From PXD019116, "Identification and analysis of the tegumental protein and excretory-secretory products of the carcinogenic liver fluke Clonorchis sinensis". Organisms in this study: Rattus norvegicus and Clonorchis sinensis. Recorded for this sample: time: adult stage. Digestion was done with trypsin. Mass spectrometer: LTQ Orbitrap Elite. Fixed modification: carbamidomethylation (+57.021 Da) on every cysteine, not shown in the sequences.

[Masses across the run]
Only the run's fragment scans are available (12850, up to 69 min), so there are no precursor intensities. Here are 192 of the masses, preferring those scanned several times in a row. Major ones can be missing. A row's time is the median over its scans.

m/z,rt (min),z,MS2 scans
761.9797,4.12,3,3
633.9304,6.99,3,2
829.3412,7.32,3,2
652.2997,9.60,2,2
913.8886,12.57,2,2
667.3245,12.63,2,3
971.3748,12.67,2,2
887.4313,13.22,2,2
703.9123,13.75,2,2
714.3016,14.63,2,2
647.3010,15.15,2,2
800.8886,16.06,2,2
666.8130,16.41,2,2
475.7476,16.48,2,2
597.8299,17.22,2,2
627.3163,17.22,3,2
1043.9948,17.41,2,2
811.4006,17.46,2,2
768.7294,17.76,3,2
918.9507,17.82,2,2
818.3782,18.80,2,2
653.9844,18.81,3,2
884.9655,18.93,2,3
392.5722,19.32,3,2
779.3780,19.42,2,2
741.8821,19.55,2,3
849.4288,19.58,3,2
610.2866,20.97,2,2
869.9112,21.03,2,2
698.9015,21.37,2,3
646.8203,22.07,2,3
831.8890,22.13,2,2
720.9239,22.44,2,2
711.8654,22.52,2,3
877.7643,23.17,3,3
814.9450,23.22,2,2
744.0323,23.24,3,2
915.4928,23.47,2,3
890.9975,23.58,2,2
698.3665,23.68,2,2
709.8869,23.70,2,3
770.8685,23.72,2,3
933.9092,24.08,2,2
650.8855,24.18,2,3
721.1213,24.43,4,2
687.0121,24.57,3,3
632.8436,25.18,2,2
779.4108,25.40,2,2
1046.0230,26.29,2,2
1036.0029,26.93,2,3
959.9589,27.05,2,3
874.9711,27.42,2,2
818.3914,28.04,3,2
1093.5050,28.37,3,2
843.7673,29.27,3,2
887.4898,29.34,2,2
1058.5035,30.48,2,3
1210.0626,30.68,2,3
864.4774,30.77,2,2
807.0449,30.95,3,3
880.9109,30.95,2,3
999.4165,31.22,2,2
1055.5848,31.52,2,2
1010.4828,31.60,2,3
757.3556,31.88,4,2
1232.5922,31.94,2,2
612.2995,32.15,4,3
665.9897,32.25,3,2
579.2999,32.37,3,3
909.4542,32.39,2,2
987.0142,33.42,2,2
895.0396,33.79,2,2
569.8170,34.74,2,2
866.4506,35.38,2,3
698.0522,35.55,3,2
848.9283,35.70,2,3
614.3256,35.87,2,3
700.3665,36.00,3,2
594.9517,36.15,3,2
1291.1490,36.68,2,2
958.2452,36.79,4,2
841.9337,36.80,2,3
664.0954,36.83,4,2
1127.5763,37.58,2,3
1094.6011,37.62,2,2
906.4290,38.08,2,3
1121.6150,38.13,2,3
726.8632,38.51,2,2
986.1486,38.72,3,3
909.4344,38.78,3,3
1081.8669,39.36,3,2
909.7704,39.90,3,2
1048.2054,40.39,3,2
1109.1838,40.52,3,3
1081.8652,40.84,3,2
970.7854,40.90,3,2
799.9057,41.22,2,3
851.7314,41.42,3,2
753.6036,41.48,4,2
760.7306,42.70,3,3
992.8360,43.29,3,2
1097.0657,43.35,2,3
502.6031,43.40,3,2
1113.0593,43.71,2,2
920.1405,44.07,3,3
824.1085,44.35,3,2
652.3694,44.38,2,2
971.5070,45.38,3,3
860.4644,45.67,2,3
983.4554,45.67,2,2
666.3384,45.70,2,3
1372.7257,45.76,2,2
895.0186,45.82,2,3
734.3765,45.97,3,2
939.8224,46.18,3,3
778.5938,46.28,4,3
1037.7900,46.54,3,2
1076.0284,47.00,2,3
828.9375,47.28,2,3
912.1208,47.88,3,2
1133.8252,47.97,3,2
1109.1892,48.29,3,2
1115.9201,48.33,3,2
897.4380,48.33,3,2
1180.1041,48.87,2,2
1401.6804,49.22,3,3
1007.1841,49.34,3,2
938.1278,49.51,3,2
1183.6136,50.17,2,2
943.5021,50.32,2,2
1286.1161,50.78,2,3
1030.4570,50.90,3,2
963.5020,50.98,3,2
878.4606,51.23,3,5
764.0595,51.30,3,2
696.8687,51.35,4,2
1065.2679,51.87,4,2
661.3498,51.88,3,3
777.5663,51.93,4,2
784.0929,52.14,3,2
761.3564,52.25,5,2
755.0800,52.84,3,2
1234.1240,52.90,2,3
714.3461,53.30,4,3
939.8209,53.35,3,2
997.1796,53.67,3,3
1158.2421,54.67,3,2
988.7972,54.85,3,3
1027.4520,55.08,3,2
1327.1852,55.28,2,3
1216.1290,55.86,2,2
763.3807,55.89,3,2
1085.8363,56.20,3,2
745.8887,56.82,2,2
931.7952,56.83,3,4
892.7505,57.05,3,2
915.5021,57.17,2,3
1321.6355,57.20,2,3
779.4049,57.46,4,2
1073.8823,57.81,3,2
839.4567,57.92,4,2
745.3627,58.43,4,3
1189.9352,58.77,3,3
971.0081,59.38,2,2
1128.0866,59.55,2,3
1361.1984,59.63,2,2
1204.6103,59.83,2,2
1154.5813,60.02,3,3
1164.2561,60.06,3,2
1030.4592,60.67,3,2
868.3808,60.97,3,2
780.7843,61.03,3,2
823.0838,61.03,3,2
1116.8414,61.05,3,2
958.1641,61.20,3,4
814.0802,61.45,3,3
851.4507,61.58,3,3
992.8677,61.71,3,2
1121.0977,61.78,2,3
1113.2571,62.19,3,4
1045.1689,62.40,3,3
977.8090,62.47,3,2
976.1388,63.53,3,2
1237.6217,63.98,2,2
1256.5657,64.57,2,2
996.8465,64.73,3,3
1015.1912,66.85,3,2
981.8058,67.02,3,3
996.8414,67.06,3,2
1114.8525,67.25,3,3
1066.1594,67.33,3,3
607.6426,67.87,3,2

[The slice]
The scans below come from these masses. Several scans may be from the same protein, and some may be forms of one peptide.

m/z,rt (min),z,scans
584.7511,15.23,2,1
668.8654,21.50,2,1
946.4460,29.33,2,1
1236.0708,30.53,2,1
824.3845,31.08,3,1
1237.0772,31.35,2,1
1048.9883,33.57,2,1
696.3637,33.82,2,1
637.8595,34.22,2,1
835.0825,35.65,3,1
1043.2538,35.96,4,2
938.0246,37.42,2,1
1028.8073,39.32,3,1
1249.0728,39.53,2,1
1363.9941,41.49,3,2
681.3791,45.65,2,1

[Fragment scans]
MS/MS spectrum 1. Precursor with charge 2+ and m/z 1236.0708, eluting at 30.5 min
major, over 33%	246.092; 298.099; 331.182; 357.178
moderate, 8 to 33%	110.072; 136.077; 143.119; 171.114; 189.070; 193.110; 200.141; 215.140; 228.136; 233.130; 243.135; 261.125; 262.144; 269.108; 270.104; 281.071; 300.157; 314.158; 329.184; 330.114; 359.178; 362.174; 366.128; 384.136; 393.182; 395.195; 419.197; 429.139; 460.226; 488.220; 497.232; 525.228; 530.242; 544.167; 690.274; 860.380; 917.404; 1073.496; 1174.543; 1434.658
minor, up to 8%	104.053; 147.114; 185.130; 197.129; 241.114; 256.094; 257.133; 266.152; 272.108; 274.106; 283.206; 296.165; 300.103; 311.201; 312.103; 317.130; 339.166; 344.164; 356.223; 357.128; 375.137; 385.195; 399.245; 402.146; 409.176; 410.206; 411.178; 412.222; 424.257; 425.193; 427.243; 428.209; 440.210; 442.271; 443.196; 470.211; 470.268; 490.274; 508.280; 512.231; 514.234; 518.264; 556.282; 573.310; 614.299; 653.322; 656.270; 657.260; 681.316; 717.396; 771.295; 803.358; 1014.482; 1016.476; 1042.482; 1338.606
Rank 1: MGGLELASDYPYTGVGGICHMDK
Probability correct: 99%
Protein: Cystein protease (Q9NJW0)
Peak labels: 246.092 = b3+ | 331.182 = a4+ | 357.178 = internal GGLE | 228.136 = internal GGL | 690.274 = y5+ | 530.242 = y4+ | 189.070 = b2+ | 917.404 = y8+ | 359.178 = b4+ | 488.220 = b5+ | 429.139 = internal CHM | 1434.658 = y13+ | 136.077 = Imm-Y | 110.072 = Imm-H | 393.182 = y3+ | 300.157 = internal GLE | 460.226 = a5+ | 1073.496 = y10+ | 362.174 = internal PYT | 1174.543 = y11+ | 544.167 = internal CHMD | 384.136 = internal HMD | 860.380 = y7+ | 419.197 = internal PYTG | 262.144 = y2+ | 518.264 = internal PYTGV | 256.094 = internal ASD-H2O | 104.053 = Imm-M | 470.211 = b5-H2O+ | 356.223 = internal LEL | 274.106 = internal ASD | 803.358 = y6+ | 147.114 = y1+ | 512.231 = y4-H2O+ | 1016.476 = y9+ | 344.164 = internal PYT-H2O

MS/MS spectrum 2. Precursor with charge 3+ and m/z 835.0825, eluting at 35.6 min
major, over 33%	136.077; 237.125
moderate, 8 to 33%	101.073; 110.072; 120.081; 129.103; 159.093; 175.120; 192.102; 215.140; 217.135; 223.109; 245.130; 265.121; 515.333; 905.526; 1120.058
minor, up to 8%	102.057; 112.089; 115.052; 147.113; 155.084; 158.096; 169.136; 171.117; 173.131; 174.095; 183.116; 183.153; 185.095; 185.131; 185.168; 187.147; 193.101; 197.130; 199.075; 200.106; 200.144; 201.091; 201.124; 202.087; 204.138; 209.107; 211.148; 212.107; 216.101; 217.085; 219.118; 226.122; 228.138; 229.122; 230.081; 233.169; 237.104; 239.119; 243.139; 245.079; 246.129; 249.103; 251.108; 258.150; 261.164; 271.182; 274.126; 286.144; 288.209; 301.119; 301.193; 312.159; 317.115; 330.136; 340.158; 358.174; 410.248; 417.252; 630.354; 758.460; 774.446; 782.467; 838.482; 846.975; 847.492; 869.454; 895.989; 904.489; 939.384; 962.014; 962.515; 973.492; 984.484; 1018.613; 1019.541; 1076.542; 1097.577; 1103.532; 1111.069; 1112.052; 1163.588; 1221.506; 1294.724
Rank 1: TYSNDDDELRFEIFKDNLLR
Probability correct: 99%
Protein: Cystein protease (Q9NJW0)
Peak labels: 237.125 = a2+ | 136.077 = Imm-Y | 175.120 = y1+ | 515.333 = y4+ | 120.081 = Imm-F | 265.121 = b2+ | 1120.058 = y18++ | 905.526 = y7+ | 962.515 = y15++ isotope | 846.975 = y13++ | 904.489 = y14++ | 782.467 = y12++ | 630.354 = y5+ | 1294.724 = y10+ | 1018.613 = y8+ | 158.096 = y1-NH3+ | 102.057 = Imm-E | 358.174 = internal KDN | 962.014 = y15++ | 758.460 = y6+ | 271.182 = y2-NH3+ | 288.209 = y2+ | 1111.069 = y18-H2O++ | 217.085 = internal DE-CO | 1076.542 = y17++ | 895.989 = y14-NH3++ | 245.079 = internal DE | 112.089 = Imm-R-NH3

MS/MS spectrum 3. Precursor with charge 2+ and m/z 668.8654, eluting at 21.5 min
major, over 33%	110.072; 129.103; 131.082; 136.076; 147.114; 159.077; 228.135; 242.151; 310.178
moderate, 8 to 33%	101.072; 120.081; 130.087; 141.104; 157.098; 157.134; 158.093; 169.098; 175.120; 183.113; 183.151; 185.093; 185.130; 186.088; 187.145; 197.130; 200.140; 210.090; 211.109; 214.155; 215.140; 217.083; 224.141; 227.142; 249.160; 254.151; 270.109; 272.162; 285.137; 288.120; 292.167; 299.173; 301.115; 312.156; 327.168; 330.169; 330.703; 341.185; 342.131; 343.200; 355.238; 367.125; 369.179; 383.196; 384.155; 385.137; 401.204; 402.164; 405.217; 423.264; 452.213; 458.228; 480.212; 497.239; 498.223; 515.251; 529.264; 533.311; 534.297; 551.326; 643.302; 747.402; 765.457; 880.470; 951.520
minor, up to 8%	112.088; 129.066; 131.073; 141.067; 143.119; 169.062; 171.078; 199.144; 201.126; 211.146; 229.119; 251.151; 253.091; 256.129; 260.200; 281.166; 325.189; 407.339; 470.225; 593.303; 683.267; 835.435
Rank 1: SALNADTLQLYK
Probability correct: 99%
Protein: Cystein protease (Q9NJW0)
Peak labels: 131.082 = a2+ | 159.077 = b2+ | 129.103 = y1-H2O+ | 310.178 = y2+ | 147.114 = y1+ | 136.076 = Imm-Y | 402.164 = internal NADT | 423.264 = y3+ | 312.156 = internal DTL-H2O | 272.162 = b3+ | 288.120 = internal ADT | 343.200 = internal TLQ | 130.087 = y1-NH3+ | 254.151 = b3-H2O+ | 534.297 = y4-NH3+ | 551.326 = y4+ | 101.072 = Imm-Q | 401.204 = internal ADTL | 951.520 = y8+ | 533.311 = y4-H2O+ | 330.169 = internal DTL | 458.228 = internal DTLQ | 299.173 = internal ALN | 270.109 = internal ADT-H2O | 301.115 = internal NAD | 355.238 = internal LQL | 405.217 = internal QLY | 292.167 = y2-H2O+ | 765.457 = y6+ | 369.179 = b4-NH3+ | 141.067 = b2-H2O+ | 325.189 = internal TLQ-H2O

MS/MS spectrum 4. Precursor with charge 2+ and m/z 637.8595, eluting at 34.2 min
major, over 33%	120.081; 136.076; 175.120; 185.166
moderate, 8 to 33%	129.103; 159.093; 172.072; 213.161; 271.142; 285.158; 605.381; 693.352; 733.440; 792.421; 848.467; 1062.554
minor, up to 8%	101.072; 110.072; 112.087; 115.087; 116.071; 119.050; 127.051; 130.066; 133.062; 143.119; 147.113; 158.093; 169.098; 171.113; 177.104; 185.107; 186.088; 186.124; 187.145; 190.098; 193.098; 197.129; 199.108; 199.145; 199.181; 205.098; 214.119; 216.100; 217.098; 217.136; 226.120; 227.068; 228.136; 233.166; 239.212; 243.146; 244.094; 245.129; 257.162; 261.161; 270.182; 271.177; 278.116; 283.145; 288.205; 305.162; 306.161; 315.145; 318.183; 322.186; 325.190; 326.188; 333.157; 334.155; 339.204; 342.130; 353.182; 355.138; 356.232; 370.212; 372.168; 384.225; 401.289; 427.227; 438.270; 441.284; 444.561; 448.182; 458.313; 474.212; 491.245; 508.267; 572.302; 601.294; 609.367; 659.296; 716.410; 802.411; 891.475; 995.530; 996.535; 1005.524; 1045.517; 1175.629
Rank 1: VIGNVVGQWFR
Probability correct: 99%
Protein: Cystein protease (Q9NJW0)
Peak labels: 185.166 = a2+ | 120.081 = Imm-F | 175.120 = y1+ | 1062.554 = y9+ | 792.421 = y6+ | 693.352 = y5+ | 285.158 = internal IGN | 271.142 = internal GNV | 159.093 = Imm-W | 213.161 = b2+ | 305.162 = y2-NH3+ | 101.072 = Imm-Q | 158.093 = y1-NH3+ | 491.245 = y3-NH3+ | 322.186 = y2+ | 508.267 = y3+ | 356.232 = a4+ | 112.087 = Imm-R-NH3 | 891.475 = y7+ | 1005.524 = y8+ | 384.225 = b4+ | 372.168 = internal GQW | 270.182 = b3+ | 1045.517 = y9-NH3+ | 370.212 = internal GNVV | 1175.629 = y10+

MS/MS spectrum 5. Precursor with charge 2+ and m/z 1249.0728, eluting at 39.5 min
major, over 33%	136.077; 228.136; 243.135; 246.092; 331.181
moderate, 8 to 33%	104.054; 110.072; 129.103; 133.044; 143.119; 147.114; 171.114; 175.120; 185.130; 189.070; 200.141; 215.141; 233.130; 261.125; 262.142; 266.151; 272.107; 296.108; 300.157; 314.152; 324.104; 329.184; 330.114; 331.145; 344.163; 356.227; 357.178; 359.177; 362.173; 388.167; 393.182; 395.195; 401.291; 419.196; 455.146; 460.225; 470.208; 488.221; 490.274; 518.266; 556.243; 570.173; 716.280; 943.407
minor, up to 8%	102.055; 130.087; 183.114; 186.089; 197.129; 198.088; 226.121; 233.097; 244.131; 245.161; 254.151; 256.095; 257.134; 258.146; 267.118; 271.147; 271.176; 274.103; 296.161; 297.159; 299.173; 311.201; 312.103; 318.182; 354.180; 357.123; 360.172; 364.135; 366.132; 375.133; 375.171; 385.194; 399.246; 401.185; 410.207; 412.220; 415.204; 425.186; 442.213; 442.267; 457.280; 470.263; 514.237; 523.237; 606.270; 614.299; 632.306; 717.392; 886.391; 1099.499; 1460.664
Rank 1: MGGLELASDYPYTGVGGICYMDK
Probability correct: 99%
Protein: a variant or close relative of Cystein protease (Q9NJW0)
Peak labels: 246.092 = b3+ | 331.181 = a4+ | 228.136 = internal GGL | 136.077 = Imm-Y | 262.142 = y2+ | 189.070 = b2+ | 716.280 = y5+ | 357.178 = internal GGLE | 393.182 = y3+ | 133.044 = Imm-C(cam) | 104.054 = Imm-M | 359.177 = b4+ | 556.243 = y4+ | 419.196 = internal PYTG | 943.407 = y8+ | 147.114 = y1+ | 129.103 = y1-H2O+ | 488.221 = b5+ | 300.157 = internal GLE | 362.173 = internal PYT | 460.225 = a5+ | 518.266 = internal PYTGV | 388.167 = internal GGIC | 344.163 = internal PYT-H2O | 470.208 = b5-H2O+ | 570.173 = internal CYMD | 455.146 = internal CYM | 331.145 = internal GIC | 366.132 = internal SDY | 274.103 = internal ASD | 130.087 = y1-NH3+ | 375.171 = y3-H2O+ | 1099.499 = y10+ | 244.131 = y2-H2O+ | 256.095 = internal ASD-H2O | 886.391 = y7+ | 102.055 = Imm-E | 1460.664 = y13+ | 258.146 = internal TGV

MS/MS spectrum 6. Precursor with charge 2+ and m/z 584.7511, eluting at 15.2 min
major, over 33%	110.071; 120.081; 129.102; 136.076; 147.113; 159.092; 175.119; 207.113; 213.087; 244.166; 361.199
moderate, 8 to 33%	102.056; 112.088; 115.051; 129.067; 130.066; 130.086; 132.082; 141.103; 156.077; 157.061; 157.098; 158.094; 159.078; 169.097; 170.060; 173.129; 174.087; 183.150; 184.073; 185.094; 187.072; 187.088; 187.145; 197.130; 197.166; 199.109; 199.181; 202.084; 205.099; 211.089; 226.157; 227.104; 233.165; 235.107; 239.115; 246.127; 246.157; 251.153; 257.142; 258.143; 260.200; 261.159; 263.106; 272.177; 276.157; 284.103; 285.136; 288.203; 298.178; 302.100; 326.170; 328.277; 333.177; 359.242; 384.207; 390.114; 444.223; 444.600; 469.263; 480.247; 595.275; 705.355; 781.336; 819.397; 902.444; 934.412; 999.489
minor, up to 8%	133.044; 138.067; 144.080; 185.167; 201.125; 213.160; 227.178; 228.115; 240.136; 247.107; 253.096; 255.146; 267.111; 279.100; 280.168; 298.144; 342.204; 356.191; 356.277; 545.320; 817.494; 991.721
Rank 1: NSWGEDFGEK
Probability correct: 99%
Protein: a variant or close relative of Cystein protease (Q9NJW0)
Peak labels: 159.092 = Imm-W | 129.102 = y1-H2O+ | 120.081 = Imm-F | 147.113 = y1+ | 333.177 = y3+ | 480.247 = y4+ | 781.336 = y7+ | 130.086 = y1-NH3+ | 174.087 = a2+ | 258.143 = y2-H2O+ | 276.157 = y2+ | 302.100 = internal GED | 595.275 = y5+ | 202.084 = b2+ | 184.073 = b2-H2O+ | 102.056 = Imm-E | 298.144 = y5++

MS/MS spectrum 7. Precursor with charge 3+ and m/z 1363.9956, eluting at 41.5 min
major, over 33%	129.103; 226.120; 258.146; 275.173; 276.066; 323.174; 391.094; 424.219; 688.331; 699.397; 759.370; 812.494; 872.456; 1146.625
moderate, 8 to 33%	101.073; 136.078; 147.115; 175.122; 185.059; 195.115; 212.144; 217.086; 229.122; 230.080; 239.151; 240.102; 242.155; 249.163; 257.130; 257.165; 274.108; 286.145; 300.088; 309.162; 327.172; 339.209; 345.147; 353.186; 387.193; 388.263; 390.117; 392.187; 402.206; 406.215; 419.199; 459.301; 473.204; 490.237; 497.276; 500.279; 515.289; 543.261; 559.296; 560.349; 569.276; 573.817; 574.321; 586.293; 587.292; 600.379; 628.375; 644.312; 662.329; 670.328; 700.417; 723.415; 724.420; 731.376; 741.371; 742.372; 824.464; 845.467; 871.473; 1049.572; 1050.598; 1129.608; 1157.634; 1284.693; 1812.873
Rank 1: KTGDLLALSEQQLVDCDYLDGGCDGGYPPQTYTAIQK
Probability correct: 90%
Protein: a variant or close relative of Cystein protease (Q9NJW0)
Peak labels: 1146.625 = y10+ | 323.174 = internal PPQ | 258.146 = b5++ | 391.094 = internal DCD | 812.494 = b8+ | 699.397 = b7+ | 275.173 = y2+ | 129.103 = y1-H2O+ | 257.165 = y2-H2O+ | 587.292 = internal PPQTY | 628.375 = b6+ | 560.349 = y5+ | 327.172 = internal PQT | 459.301 = y4+ | 136.078 = Imm-Y | 286.145 = internal GDL | 402.206 = b4+ | 1049.572 = y9+ | 274.108 = internal TGD | 824.464 = y7+ | 387.193 = internal TGDL | 515.289 = b5+ | 212.144 = b2-H2O+ | 490.237 = internal PQTY | 147.115 = y1+ | 101.073 = Imm-Q | 573.817 = y10++ | 345.147 = internal SEQ | 1812.873 = y17+ | 497.276 = b5-H2O+ | 600.379 = a6+ | 1129.608 = y10-NH3+ | 388.263 = y3+ | 723.415 = y6+ | 1284.693 = b12+ | 473.204 = internal SEQQ | 230.080 = internal DGG | 309.162 = internal PQT-H2O | 392.187 = internal DYL

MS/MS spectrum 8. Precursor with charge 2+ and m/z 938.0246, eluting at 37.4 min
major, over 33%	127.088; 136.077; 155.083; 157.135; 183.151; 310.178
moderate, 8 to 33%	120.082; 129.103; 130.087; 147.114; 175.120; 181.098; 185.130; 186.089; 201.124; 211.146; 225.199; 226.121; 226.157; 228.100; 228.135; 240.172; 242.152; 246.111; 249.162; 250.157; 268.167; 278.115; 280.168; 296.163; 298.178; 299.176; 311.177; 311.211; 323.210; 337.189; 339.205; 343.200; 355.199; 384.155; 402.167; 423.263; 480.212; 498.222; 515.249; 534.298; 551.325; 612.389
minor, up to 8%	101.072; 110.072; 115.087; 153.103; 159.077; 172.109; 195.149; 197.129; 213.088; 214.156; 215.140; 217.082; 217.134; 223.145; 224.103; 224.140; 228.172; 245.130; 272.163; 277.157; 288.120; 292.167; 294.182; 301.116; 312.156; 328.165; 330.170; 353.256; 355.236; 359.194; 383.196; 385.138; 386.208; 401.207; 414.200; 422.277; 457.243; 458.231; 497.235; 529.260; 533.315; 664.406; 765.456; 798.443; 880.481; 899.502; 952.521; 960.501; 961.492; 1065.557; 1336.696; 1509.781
Relative to scan 3, the neutral mass is about 538.32 Da heavier. Recurring here: scan 3's y1+, y2+, y3+, y4+ and y6+.
Rank 1: AIGPLSSALNADTLQLYK
Probability correct: 99%
Protein: Cystein protease (Q9NJW0)
Peak labels: 157.135 = a2+ | 310.178 = y2+ | 136.077 = Imm-Y | 268.167 = internal IGP | 242.152 = b3+ | 129.103 = y1-H2O+ | 147.114 = y1+ | 185.130 = b2+ | 298.178 = internal PLS | 423.263 = y3+ | 534.298 = y4-NH3+ | 228.100 = internal SSA-H2O | 280.168 = internal PLS-H2O | 355.199 = internal GPLS | 343.200 = internal TLQ | 551.325 = y4+ | 246.111 = internal SSA | 339.205 = b4+ | 402.167 = internal NADT | 311.211 = a4+ | 130.087 = y1-NH3+ | 299.176 = internal ALN | 765.456 = y6+ | 288.120 = internal ADT | 224.140 = b3-H2O+ | 101.072 = Imm-Q | 458.231 = internal DTLQ | 664.406 = y5+ | 301.116 = internal NAD | 292.167 = y2-H2O+ | 214.156 = a3+ | 414.200 = internal LNAD | 312.156 = internal DTL-H2O | 359.194 = internal LSSA | 1065.557 = y9+ | 355.236 = internal LQL | 880.481 = y7+ | 533.315 = y4-H2O+ | 272.163 = internal SAL | 401.207 = internal ADTL | 330.170 = internal DTL | 386.208 = internal SALN

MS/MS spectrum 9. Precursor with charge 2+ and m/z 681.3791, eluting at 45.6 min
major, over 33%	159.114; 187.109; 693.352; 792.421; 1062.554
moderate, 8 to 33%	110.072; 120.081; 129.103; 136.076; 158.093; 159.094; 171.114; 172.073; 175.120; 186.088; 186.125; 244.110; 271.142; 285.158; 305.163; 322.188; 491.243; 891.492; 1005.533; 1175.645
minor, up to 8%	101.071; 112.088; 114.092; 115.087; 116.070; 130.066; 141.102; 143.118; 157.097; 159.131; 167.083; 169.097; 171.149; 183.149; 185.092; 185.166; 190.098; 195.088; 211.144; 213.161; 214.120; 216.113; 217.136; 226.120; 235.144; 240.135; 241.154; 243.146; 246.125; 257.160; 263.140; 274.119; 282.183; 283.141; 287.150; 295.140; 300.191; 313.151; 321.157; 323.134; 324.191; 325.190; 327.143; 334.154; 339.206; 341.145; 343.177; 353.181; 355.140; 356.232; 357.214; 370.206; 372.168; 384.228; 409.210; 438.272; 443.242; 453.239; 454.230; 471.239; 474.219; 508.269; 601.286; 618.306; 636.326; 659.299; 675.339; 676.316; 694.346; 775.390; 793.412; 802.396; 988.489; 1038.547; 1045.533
Against scan 4, this peptide measures about 87.04 Da heavier. Recurring here: that scan's y2+, y3+, y5+, y6+, y7+, y8+, y9+ and y10+. Shifted by that mass: that scan's b3+ to 357.214 (b4+ here).
Rank 1: SVIGNVVGQWFR
Probability correct: 99%
Protein: Cystein protease (Q9NJW0)
Peak labels: 159.114 = a2+ | 792.421 = y6+ | 1062.554 = y9+ | 187.109 = b2+ | 693.352 = y5+ | 175.120 = y1+ | 285.158 = internal IGN | 159.094 = Imm-W | 271.142 = internal GNV | 1175.645 = y10+ | 172.073 = internal GN | 305.163 = y2-NH3+ | 891.492 = y7+ | 491.243 = y3-NH3+ | 158.093 = y1-NH3+ | 120.081 = Imm-F | 129.103 = internal VG-CO | 186.125 = internal NV-CO | 186.088 = internal GQ | 1005.533 = y8+ | 171.114 = internal IG | 322.188 = y2+ | 508.269 = y3+ | 372.168 = internal GQW | 339.206 = b4-H2O+ | 384.228 = internal VIGN | 1045.533 = y9-NH3+ | 213.161 = internal VI | 112.088 = Imm-R-NH3 | 185.166 = internal VI-CO | 214.120 = internal NV | 101.071 = Imm-Q | 636.326 = y4+ | 334.154 = internal WF | 143.118 = internal IG-CO | 169.097 = b2-H2O+ | 676.316 = y5-NH3+ | 282.183 = b3-H2O+ | 454.230 = b5-NH3+ | 775.390 = y6-NH3+ | 300.191 = b3+ | 157.097 = internal VG | 471.239 = internal VGQW | 357.214 = b4+

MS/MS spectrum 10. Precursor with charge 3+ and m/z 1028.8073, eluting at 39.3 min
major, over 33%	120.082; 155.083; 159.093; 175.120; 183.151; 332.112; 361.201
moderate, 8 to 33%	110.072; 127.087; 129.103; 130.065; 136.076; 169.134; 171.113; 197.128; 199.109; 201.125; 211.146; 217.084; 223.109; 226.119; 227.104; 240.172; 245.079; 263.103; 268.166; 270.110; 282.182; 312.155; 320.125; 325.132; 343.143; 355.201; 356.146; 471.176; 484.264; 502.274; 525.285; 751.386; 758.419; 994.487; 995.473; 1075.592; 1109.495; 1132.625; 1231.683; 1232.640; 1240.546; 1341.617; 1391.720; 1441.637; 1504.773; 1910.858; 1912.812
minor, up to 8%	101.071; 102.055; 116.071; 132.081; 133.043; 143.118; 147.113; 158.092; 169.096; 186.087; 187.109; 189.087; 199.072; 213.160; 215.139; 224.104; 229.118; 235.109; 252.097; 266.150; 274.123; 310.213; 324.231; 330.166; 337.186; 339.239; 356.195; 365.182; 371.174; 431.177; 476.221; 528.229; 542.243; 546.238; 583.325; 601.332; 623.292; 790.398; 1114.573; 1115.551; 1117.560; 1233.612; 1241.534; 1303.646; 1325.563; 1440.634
Rank 1: FDGPIVSEDLTPEEDVTMDNEKFDWR
Probability correct: 90%
Protein: Cystein protease (Q9NJW0)
Peak labels: 361.201 = y2+ | 120.082 = Imm-F | 159.093 = Imm-W | 332.112 = internal SED | 175.120 = y1+ | 471.176 = internal PEED | 270.110 = internal DGP | 268.166 = internal GPI | 320.125 = b3+ | 356.146 = internal PEE | 1910.858 = y15+ | 994.487 = y7+ | 1240.546 = y9+ | 751.386 = y5+ | 312.155 = y4++ | 1109.495 = y8+ | 263.103 = b2+ | 1441.637 = y11+ isotope | 310.213 = internal PIV | 330.166 = internal DLT | 623.292 = y4+ | 102.055 = Imm-E | 476.221 = y3+ | 1440.634 = y11+ | 158.092 = y1-NH3+ | 235.109 = a2+ | 431.177 = internal VSED

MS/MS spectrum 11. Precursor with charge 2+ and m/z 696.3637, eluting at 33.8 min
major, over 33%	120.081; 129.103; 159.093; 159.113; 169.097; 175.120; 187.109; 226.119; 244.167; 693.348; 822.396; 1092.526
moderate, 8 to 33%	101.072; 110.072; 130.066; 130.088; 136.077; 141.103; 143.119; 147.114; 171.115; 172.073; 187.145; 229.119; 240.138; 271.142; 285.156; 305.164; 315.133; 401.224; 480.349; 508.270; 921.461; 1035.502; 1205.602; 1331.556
Rank 1: SVIGNVEGQWFR
Probability correct: 99%
Protein: a variant or close relative of Cystein protease (Q9NJW0)
Peak labels: 159.113 = a2+ | 1092.526 = y9+ | 187.109 = b2+ | 159.093 = Imm-W | 175.120 = y1+ | 169.097 = b2-H2O+ | 693.348 = y5+ | 822.396 = y6+ | 120.081 = Imm-F | 1205.602 = y10+ | 921.461 = y7+ | 305.164 = y2-NH3+ | 315.133 = internal EGQ | 1035.502 = y8+ | 171.115 = internal IG | 285.156 = internal IGN | 143.119 = internal IG-CO | 271.142 = internal GNV | 172.073 = internal GN | 508.270 = y3+ | 229.119 = internal VE | 101.072 = Imm-Q

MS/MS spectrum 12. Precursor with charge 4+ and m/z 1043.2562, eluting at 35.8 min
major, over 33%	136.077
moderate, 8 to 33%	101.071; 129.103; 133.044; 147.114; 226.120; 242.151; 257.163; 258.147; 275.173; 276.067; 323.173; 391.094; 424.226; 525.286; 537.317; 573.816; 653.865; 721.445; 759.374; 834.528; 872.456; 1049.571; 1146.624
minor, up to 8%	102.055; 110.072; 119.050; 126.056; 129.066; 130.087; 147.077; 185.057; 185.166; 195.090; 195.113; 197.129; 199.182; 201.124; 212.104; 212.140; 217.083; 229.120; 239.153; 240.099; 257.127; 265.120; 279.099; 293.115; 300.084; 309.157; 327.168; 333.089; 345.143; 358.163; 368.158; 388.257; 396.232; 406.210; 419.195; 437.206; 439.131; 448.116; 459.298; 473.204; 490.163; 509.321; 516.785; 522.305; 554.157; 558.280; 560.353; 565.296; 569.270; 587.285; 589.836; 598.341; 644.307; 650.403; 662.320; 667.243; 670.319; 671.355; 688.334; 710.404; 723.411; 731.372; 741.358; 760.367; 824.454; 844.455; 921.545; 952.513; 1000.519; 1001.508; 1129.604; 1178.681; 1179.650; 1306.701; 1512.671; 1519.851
Rank 1: KTGHLLALSEQQLVDCDYLDDGCDGGYPPQTYTAIQK
Probability correct: 99%
Protein: Cystein protease (Q9NJW0)
Peak labels: 136.077 = Imm-Y | 573.816 = y10++ | 1146.624 = y10+ | 101.071 = Imm-Q | 258.147 = y2-NH3+ | 129.103 = y1-H2O+ | 391.094 = internal DCD | 276.067 = internal DC | 226.120 = internal PQ | 147.114 = y1+ | 323.173 = internal PPQ | 257.163 = y2-H2O+ | 275.173 = y2+ | 721.445 = b7+ | 834.528 = b8+ | 1049.571 = y9+ | 424.226 = b4+ | 525.286 = y9++ | 133.044 = Imm-C(cam) | 242.151 = internal QL | 653.865 = b12++ | 537.317 = b5+ | 824.454 = y7+ | 110.072 = Imm-H | 650.403 = b6+ | 327.168 = internal PQT | 459.298 = y4+ | 130.087 = y1-NH3+ | 333.089 = internal DGC | 688.334 = internal PPQTYT | 509.321 = a5+ | 662.320 = internal PQTYTA | 554.157 = internal DCDY | 345.143 = internal SEQ | 589.836 = b11++ | 217.083 = internal SE | 560.353 = y5+ | 195.113 = internal PP | 257.127 = internal QQ | 587.285 = internal PPQTY | 921.545 = b9+ | 388.257 = y3+ | 710.404 = b13++ | 473.204 = internal SEQQ | 448.116 = internal DDGC | 490.163 = internal VDCD | 265.120 = internal TY | 952.513 = y8+ | 439.131 = internal CDY | 201.124 = internal LS | 1306.701 = b12+ | 212.140 = b2-H2O+ | 723.411 = y6+ | 437.206 = internal TYTA | 1512.671 = b27++ | 309.157 = internal PQT-H2O | 565.296 = y10-NH3++ | 279.099 = internal DY | 102.055 = Imm-E | 1129.604 = y10-NH3+ | 229.120 = internal LD | 195.090 = internal GH

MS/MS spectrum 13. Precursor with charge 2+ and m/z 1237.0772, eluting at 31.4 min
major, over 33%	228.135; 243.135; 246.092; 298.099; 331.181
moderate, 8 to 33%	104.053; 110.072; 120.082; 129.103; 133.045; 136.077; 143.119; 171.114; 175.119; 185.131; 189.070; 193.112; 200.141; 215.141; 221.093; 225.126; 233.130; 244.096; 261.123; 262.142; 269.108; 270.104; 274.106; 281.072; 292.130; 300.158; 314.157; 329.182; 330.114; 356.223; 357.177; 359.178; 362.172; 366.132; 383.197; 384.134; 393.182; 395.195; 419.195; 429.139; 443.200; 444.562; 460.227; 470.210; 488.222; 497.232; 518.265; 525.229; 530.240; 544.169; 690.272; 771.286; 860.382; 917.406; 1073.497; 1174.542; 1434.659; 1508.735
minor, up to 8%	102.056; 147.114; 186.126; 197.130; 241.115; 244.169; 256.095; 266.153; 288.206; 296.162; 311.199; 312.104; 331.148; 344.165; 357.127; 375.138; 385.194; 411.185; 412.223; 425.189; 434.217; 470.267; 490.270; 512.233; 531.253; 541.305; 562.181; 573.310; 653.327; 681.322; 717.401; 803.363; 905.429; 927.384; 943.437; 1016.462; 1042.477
Rank 1: MGGLELASDYPYTGVGGICHMDK via the M+2 peak
Probability correct: 99%
Protein: Cystein protease (Q9NJW0)
Peak labels: 246.092 = b3+ | 331.181 = a4+ | 228.135 = internal GGL | 110.072 = Imm-H | 530.240 = y4+ | 136.077 = Imm-Y | 357.177 = internal GGLE | 690.272 = y5+ | 917.406 = y8+ | 189.070 = b2+ | 359.178 = b4+ | 300.158 = internal GLE | 1434.659 = y13+ | 488.222 = b5+ | 393.182 = y3+ | 544.169 = internal CHMD | 429.139 = internal CHM | 460.227 = a5+ | 384.134 = internal HMD | 1174.542 = y11+ | 1073.497 = y10+ | 129.103 = y1-H2O+ | 419.195 = internal PYTG | 104.053 = Imm-M | 362.172 = internal PYT | 274.106 = internal ASD | 356.223 = internal LEL | 470.210 = b5-H2O+ | 262.142 = y2+ | 366.132 = internal SDY | 860.382 = y7+ | 518.265 = internal PYTGV | 133.045 = Imm-C(cam) | 512.233 = y4-H2O+ | 344.165 = internal PYT-H2O | 256.095 = internal ASD-H2O | 147.114 = y1+ | 1016.462 = y9+ | 331.148 = internal GIC | 102.056 = Imm-E | 411.185 = internal ICH | 803.363 = y6+

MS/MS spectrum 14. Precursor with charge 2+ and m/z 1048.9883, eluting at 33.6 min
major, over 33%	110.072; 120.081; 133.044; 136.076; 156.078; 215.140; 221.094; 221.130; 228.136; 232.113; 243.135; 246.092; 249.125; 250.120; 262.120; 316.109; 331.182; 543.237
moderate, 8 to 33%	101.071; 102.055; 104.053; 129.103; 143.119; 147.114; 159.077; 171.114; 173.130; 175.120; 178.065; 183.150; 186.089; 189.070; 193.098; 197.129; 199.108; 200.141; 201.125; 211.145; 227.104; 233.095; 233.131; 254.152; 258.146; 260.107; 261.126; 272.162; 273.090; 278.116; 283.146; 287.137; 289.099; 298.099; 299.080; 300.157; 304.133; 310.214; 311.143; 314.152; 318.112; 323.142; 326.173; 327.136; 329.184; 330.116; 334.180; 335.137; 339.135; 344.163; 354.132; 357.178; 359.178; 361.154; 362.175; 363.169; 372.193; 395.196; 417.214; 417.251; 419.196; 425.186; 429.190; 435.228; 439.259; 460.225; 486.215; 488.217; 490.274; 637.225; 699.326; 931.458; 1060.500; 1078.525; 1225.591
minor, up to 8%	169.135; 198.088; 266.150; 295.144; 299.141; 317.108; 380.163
Relative to scan 1, the neutral mass is about 374.16 Da lighter. The peaks in common include scan 1's b2+, b3+, b4+ and b5+. Moved by the same mass: that scan's y4+ to 156.078 (y1+ here), y5+ to 316.109 (y2+ here), y6+ to 429.190 (y3+ here), y7+ to 486.215 (y4+ here), y8+ to 543.237 (y5+ here).
Rank 1: MGGLELASDYPYTGVGGICH
Probability correct: 99%
Protein: Cystein protease (Q9NJW0)
Peak labels: 136.076 = Imm-Y | 246.092 = b3+ | 316.109 = y2+ | 156.078 = y1+ | 110.072 = Imm-H | 133.044 = Imm-C(cam) | 331.182 = a4+ | 543.237 = y5+ | 228.136 = internal GGL | 298.099 = y2-H2O+ | 189.070 = b2+ | 254.152 = internal LAS-H2O | 272.162 = internal LAS | 357.178 = internal GGLE | 104.053 = Imm-M | 362.175 = internal PYT | 699.326 = y7+ | 419.196 = internal PYTG | 486.215 = y4+ | 359.178 = b4+ | 1060.500 = y10+ | 488.217 = b5+ | 344.163 = internal PYT-H2O | 102.055 = Imm-E | 460.225 = a5+ | 429.190 = y3+ | 258.146 = internal TGV | 300.157 = internal GLE

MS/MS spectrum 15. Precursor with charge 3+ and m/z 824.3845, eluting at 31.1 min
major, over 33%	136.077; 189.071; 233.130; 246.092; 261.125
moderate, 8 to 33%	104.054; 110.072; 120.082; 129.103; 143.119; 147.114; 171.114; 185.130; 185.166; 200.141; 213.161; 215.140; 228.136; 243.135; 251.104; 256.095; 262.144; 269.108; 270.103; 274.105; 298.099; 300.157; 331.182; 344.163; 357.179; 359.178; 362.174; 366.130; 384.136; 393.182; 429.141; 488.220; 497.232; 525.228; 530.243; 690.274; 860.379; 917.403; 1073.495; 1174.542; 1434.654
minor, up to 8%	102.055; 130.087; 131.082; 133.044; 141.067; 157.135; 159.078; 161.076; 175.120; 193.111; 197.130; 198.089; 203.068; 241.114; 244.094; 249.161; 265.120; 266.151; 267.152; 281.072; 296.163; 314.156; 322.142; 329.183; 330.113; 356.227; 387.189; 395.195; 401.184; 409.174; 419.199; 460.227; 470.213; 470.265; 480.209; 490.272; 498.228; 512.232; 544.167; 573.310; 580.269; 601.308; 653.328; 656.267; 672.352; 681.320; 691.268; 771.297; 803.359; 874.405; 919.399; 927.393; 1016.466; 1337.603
The same neutral mass as scan 1, at another charge. Shared peaks include that scan's y5+, y6+, y7+, y8+, y9+, y10+, y11+ and y13+.
Rank 1: MGGLELASDYPYTGVGGICHMDK
Probability correct: 99%
Protein: Cystein protease (Q9NJW0)
Peak labels: 136.077 = Imm-Y | 246.092 = b3+ | 233.130 = internal YP-CO | 189.071 = b2+ | 261.125 = internal YP | 331.182 = a4+ | 917.403 = y8+ | 104.054 = Imm-M | 243.135 = internal LE | 530.243 = y4+ | 298.099 = internal CH | 690.274 = y5+ | 143.119 = internal GL-CO | 228.136 = internal GGL | 110.072 = Imm-H | 256.095 = internal ASD-H2O | 215.140 = internal LE-CO | 274.105 = internal ASD | 357.179 = internal GGLE | 171.114 = internal GL | 129.103 = y1-H2O+ | 393.182 = y3+ | 1174.542 = y11+ | 1073.495 = y10+ | 269.108 = internal HM | 185.130 = internal LA | 362.174 = internal PYT | 344.163 = internal PYT-H2O | 147.114 = y1+ | 359.178 = b4+ | 488.220 = b5+ | 429.141 = internal CHM | 270.103 = internal CH-CO | 860.379 = y7+ | 300.157 = internal GLE | 262.144 = y2+ | 384.136 = internal HMD | 1434.654 = y13+ | 366.130 = internal SDY | 544.167 = internal CHMD | 159.078 = internal AS | 133.044 = Imm-C(cam) | 141.067 = internal AS-H2O | 601.308 = b6+ | 161.076 = a2+ | 387.189 = internal LASD | 419.199 = internal PYTG | 265.120 = internal YT | 874.405 = b9+ | 1337.603 = y12+ | 470.213 = b5-H2O+ | 203.068 = internal SD | 460.227 = a5+ | 157.135 = internal LA-CO | 1016.466 = y9+ | 131.082 = internal AS-CO | 130.087 = y1-NH3+ | 927.393 = y17-NH3++ | 102.055 = Imm-E | 803.359 = y6+ | 573.310 = a6+ | 512.232 = y4-H2O+ | 322.142 = internal YTG | 241.114 = internal HM-CO

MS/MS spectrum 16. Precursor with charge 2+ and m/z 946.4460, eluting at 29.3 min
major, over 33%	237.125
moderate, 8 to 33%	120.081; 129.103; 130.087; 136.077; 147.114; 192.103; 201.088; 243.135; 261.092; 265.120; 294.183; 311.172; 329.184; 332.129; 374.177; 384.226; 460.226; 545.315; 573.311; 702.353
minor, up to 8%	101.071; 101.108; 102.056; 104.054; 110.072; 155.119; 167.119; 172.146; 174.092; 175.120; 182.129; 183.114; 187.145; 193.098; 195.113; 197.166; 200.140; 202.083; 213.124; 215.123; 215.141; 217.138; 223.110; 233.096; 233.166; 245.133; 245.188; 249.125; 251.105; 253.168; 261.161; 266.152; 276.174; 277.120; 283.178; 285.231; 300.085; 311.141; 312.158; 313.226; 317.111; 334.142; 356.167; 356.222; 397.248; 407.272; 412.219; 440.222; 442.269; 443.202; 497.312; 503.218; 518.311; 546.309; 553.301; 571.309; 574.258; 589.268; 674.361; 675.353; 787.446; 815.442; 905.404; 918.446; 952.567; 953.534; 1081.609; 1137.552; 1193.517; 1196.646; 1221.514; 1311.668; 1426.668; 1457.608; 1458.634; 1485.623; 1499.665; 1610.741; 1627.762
Compared with scan 2, this peptide measures about 611.35 Da lighter. The peaks in common include scan 2's b2+. Shifted by that mass: scan 2's y6+ to 147.114 (y1+ here), y7+ to 294.183 (y2+ here), y8+ to 407.272 (y3+ here).
Rank 1: TYSNDDDELRFEIFK
Probability correct: 99%
Protein: Cystein protease (Q9NJW0)
Peak labels: 237.125 = a2+ | 136.077 = Imm-Y | 120.081 = Imm-F | 129.103 = y1-H2O+ | 147.114 = y1+ | 294.183 = y2+ | 265.120 = b2+ | 130.087 = y1-NH3+ | 1627.762 = y13+ | 1196.646 = y9+ | 1081.609 = y8+ | 1311.668 = y10+ | 407.272 = y3+ | 101.108 = Imm-K | 334.142 = b3-H2O+ | 317.111 = internal SND | 276.174 = y2-H2O+ | 952.567 = y7+ | 1485.623 = b12+ | 1610.741 = y13-NH3+ | 546.309 = internal ELRF | 102.056 = Imm-E

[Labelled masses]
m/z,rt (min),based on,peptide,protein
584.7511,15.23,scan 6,NSWGEDFGEK,a variant or close relative of Cystein protease (Q9NJW0)
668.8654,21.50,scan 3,SALNADTLQLYK,Cystein protease (Q9NJW0)
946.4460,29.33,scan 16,TYSNDDDELRFEIFK,Cystein protease (Q9NJW0)
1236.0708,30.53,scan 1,MGGLELASDYPYTGVGGICHMDK,Cystein protease (Q9NJW0)
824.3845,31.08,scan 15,MGGLELASDYPYTGVGGICHMDK,Cystein protease (Q9NJW0)
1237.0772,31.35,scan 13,MGGLELASDYPYTGVGGICHMDK via the M+2 peak,Cystein protease (Q9NJW0)
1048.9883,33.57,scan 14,MGGLELASDYPYTGVGGICH,Cystein protease (Q9NJW0)
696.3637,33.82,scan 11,SVIGNVEGQWFR,a variant or close relative of Cystein protease (Q9NJW0)
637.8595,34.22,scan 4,VIGNVVGQWFR,Cystein protease (Q9NJW0)
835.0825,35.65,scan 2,TYSNDDDELRFEIFKDNLLR,Cystein protease (Q9NJW0)
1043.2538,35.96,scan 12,KTGHLLALSEQQLVDCDYLDDGCDGGYPPQTYTAIQK,Cystein protease (Q9NJW0)
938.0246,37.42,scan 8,AIGPLSSALNADTLQLYK,Cystein protease (Q9NJW0)
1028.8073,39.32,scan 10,FDGPIVSEDLTPEEDVTMDNEKFDWR,Cystein protease (Q9NJW0)
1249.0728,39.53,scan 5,MGGLELASDYPYTGVGGICYMDK,a variant or close relative of Cystein protease (Q9NJW0)
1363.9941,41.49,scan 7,KTGDLLALSEQQLVDCDYLDGGCDGGYPPQTYTAIQK,a variant or close relative of Cystein protease (Q9NJW0)
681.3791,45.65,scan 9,SVIGNVVGQWFR,Cystein protease (Q9NJW0)

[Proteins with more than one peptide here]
- Scans 1, 2, 3, 4, 5, 6, 7, 8, 9, 10, 11, 12, 13, 14, 15 and 16: 14 peptides of Cystein protease (Q9NJW0) or of its close relatives.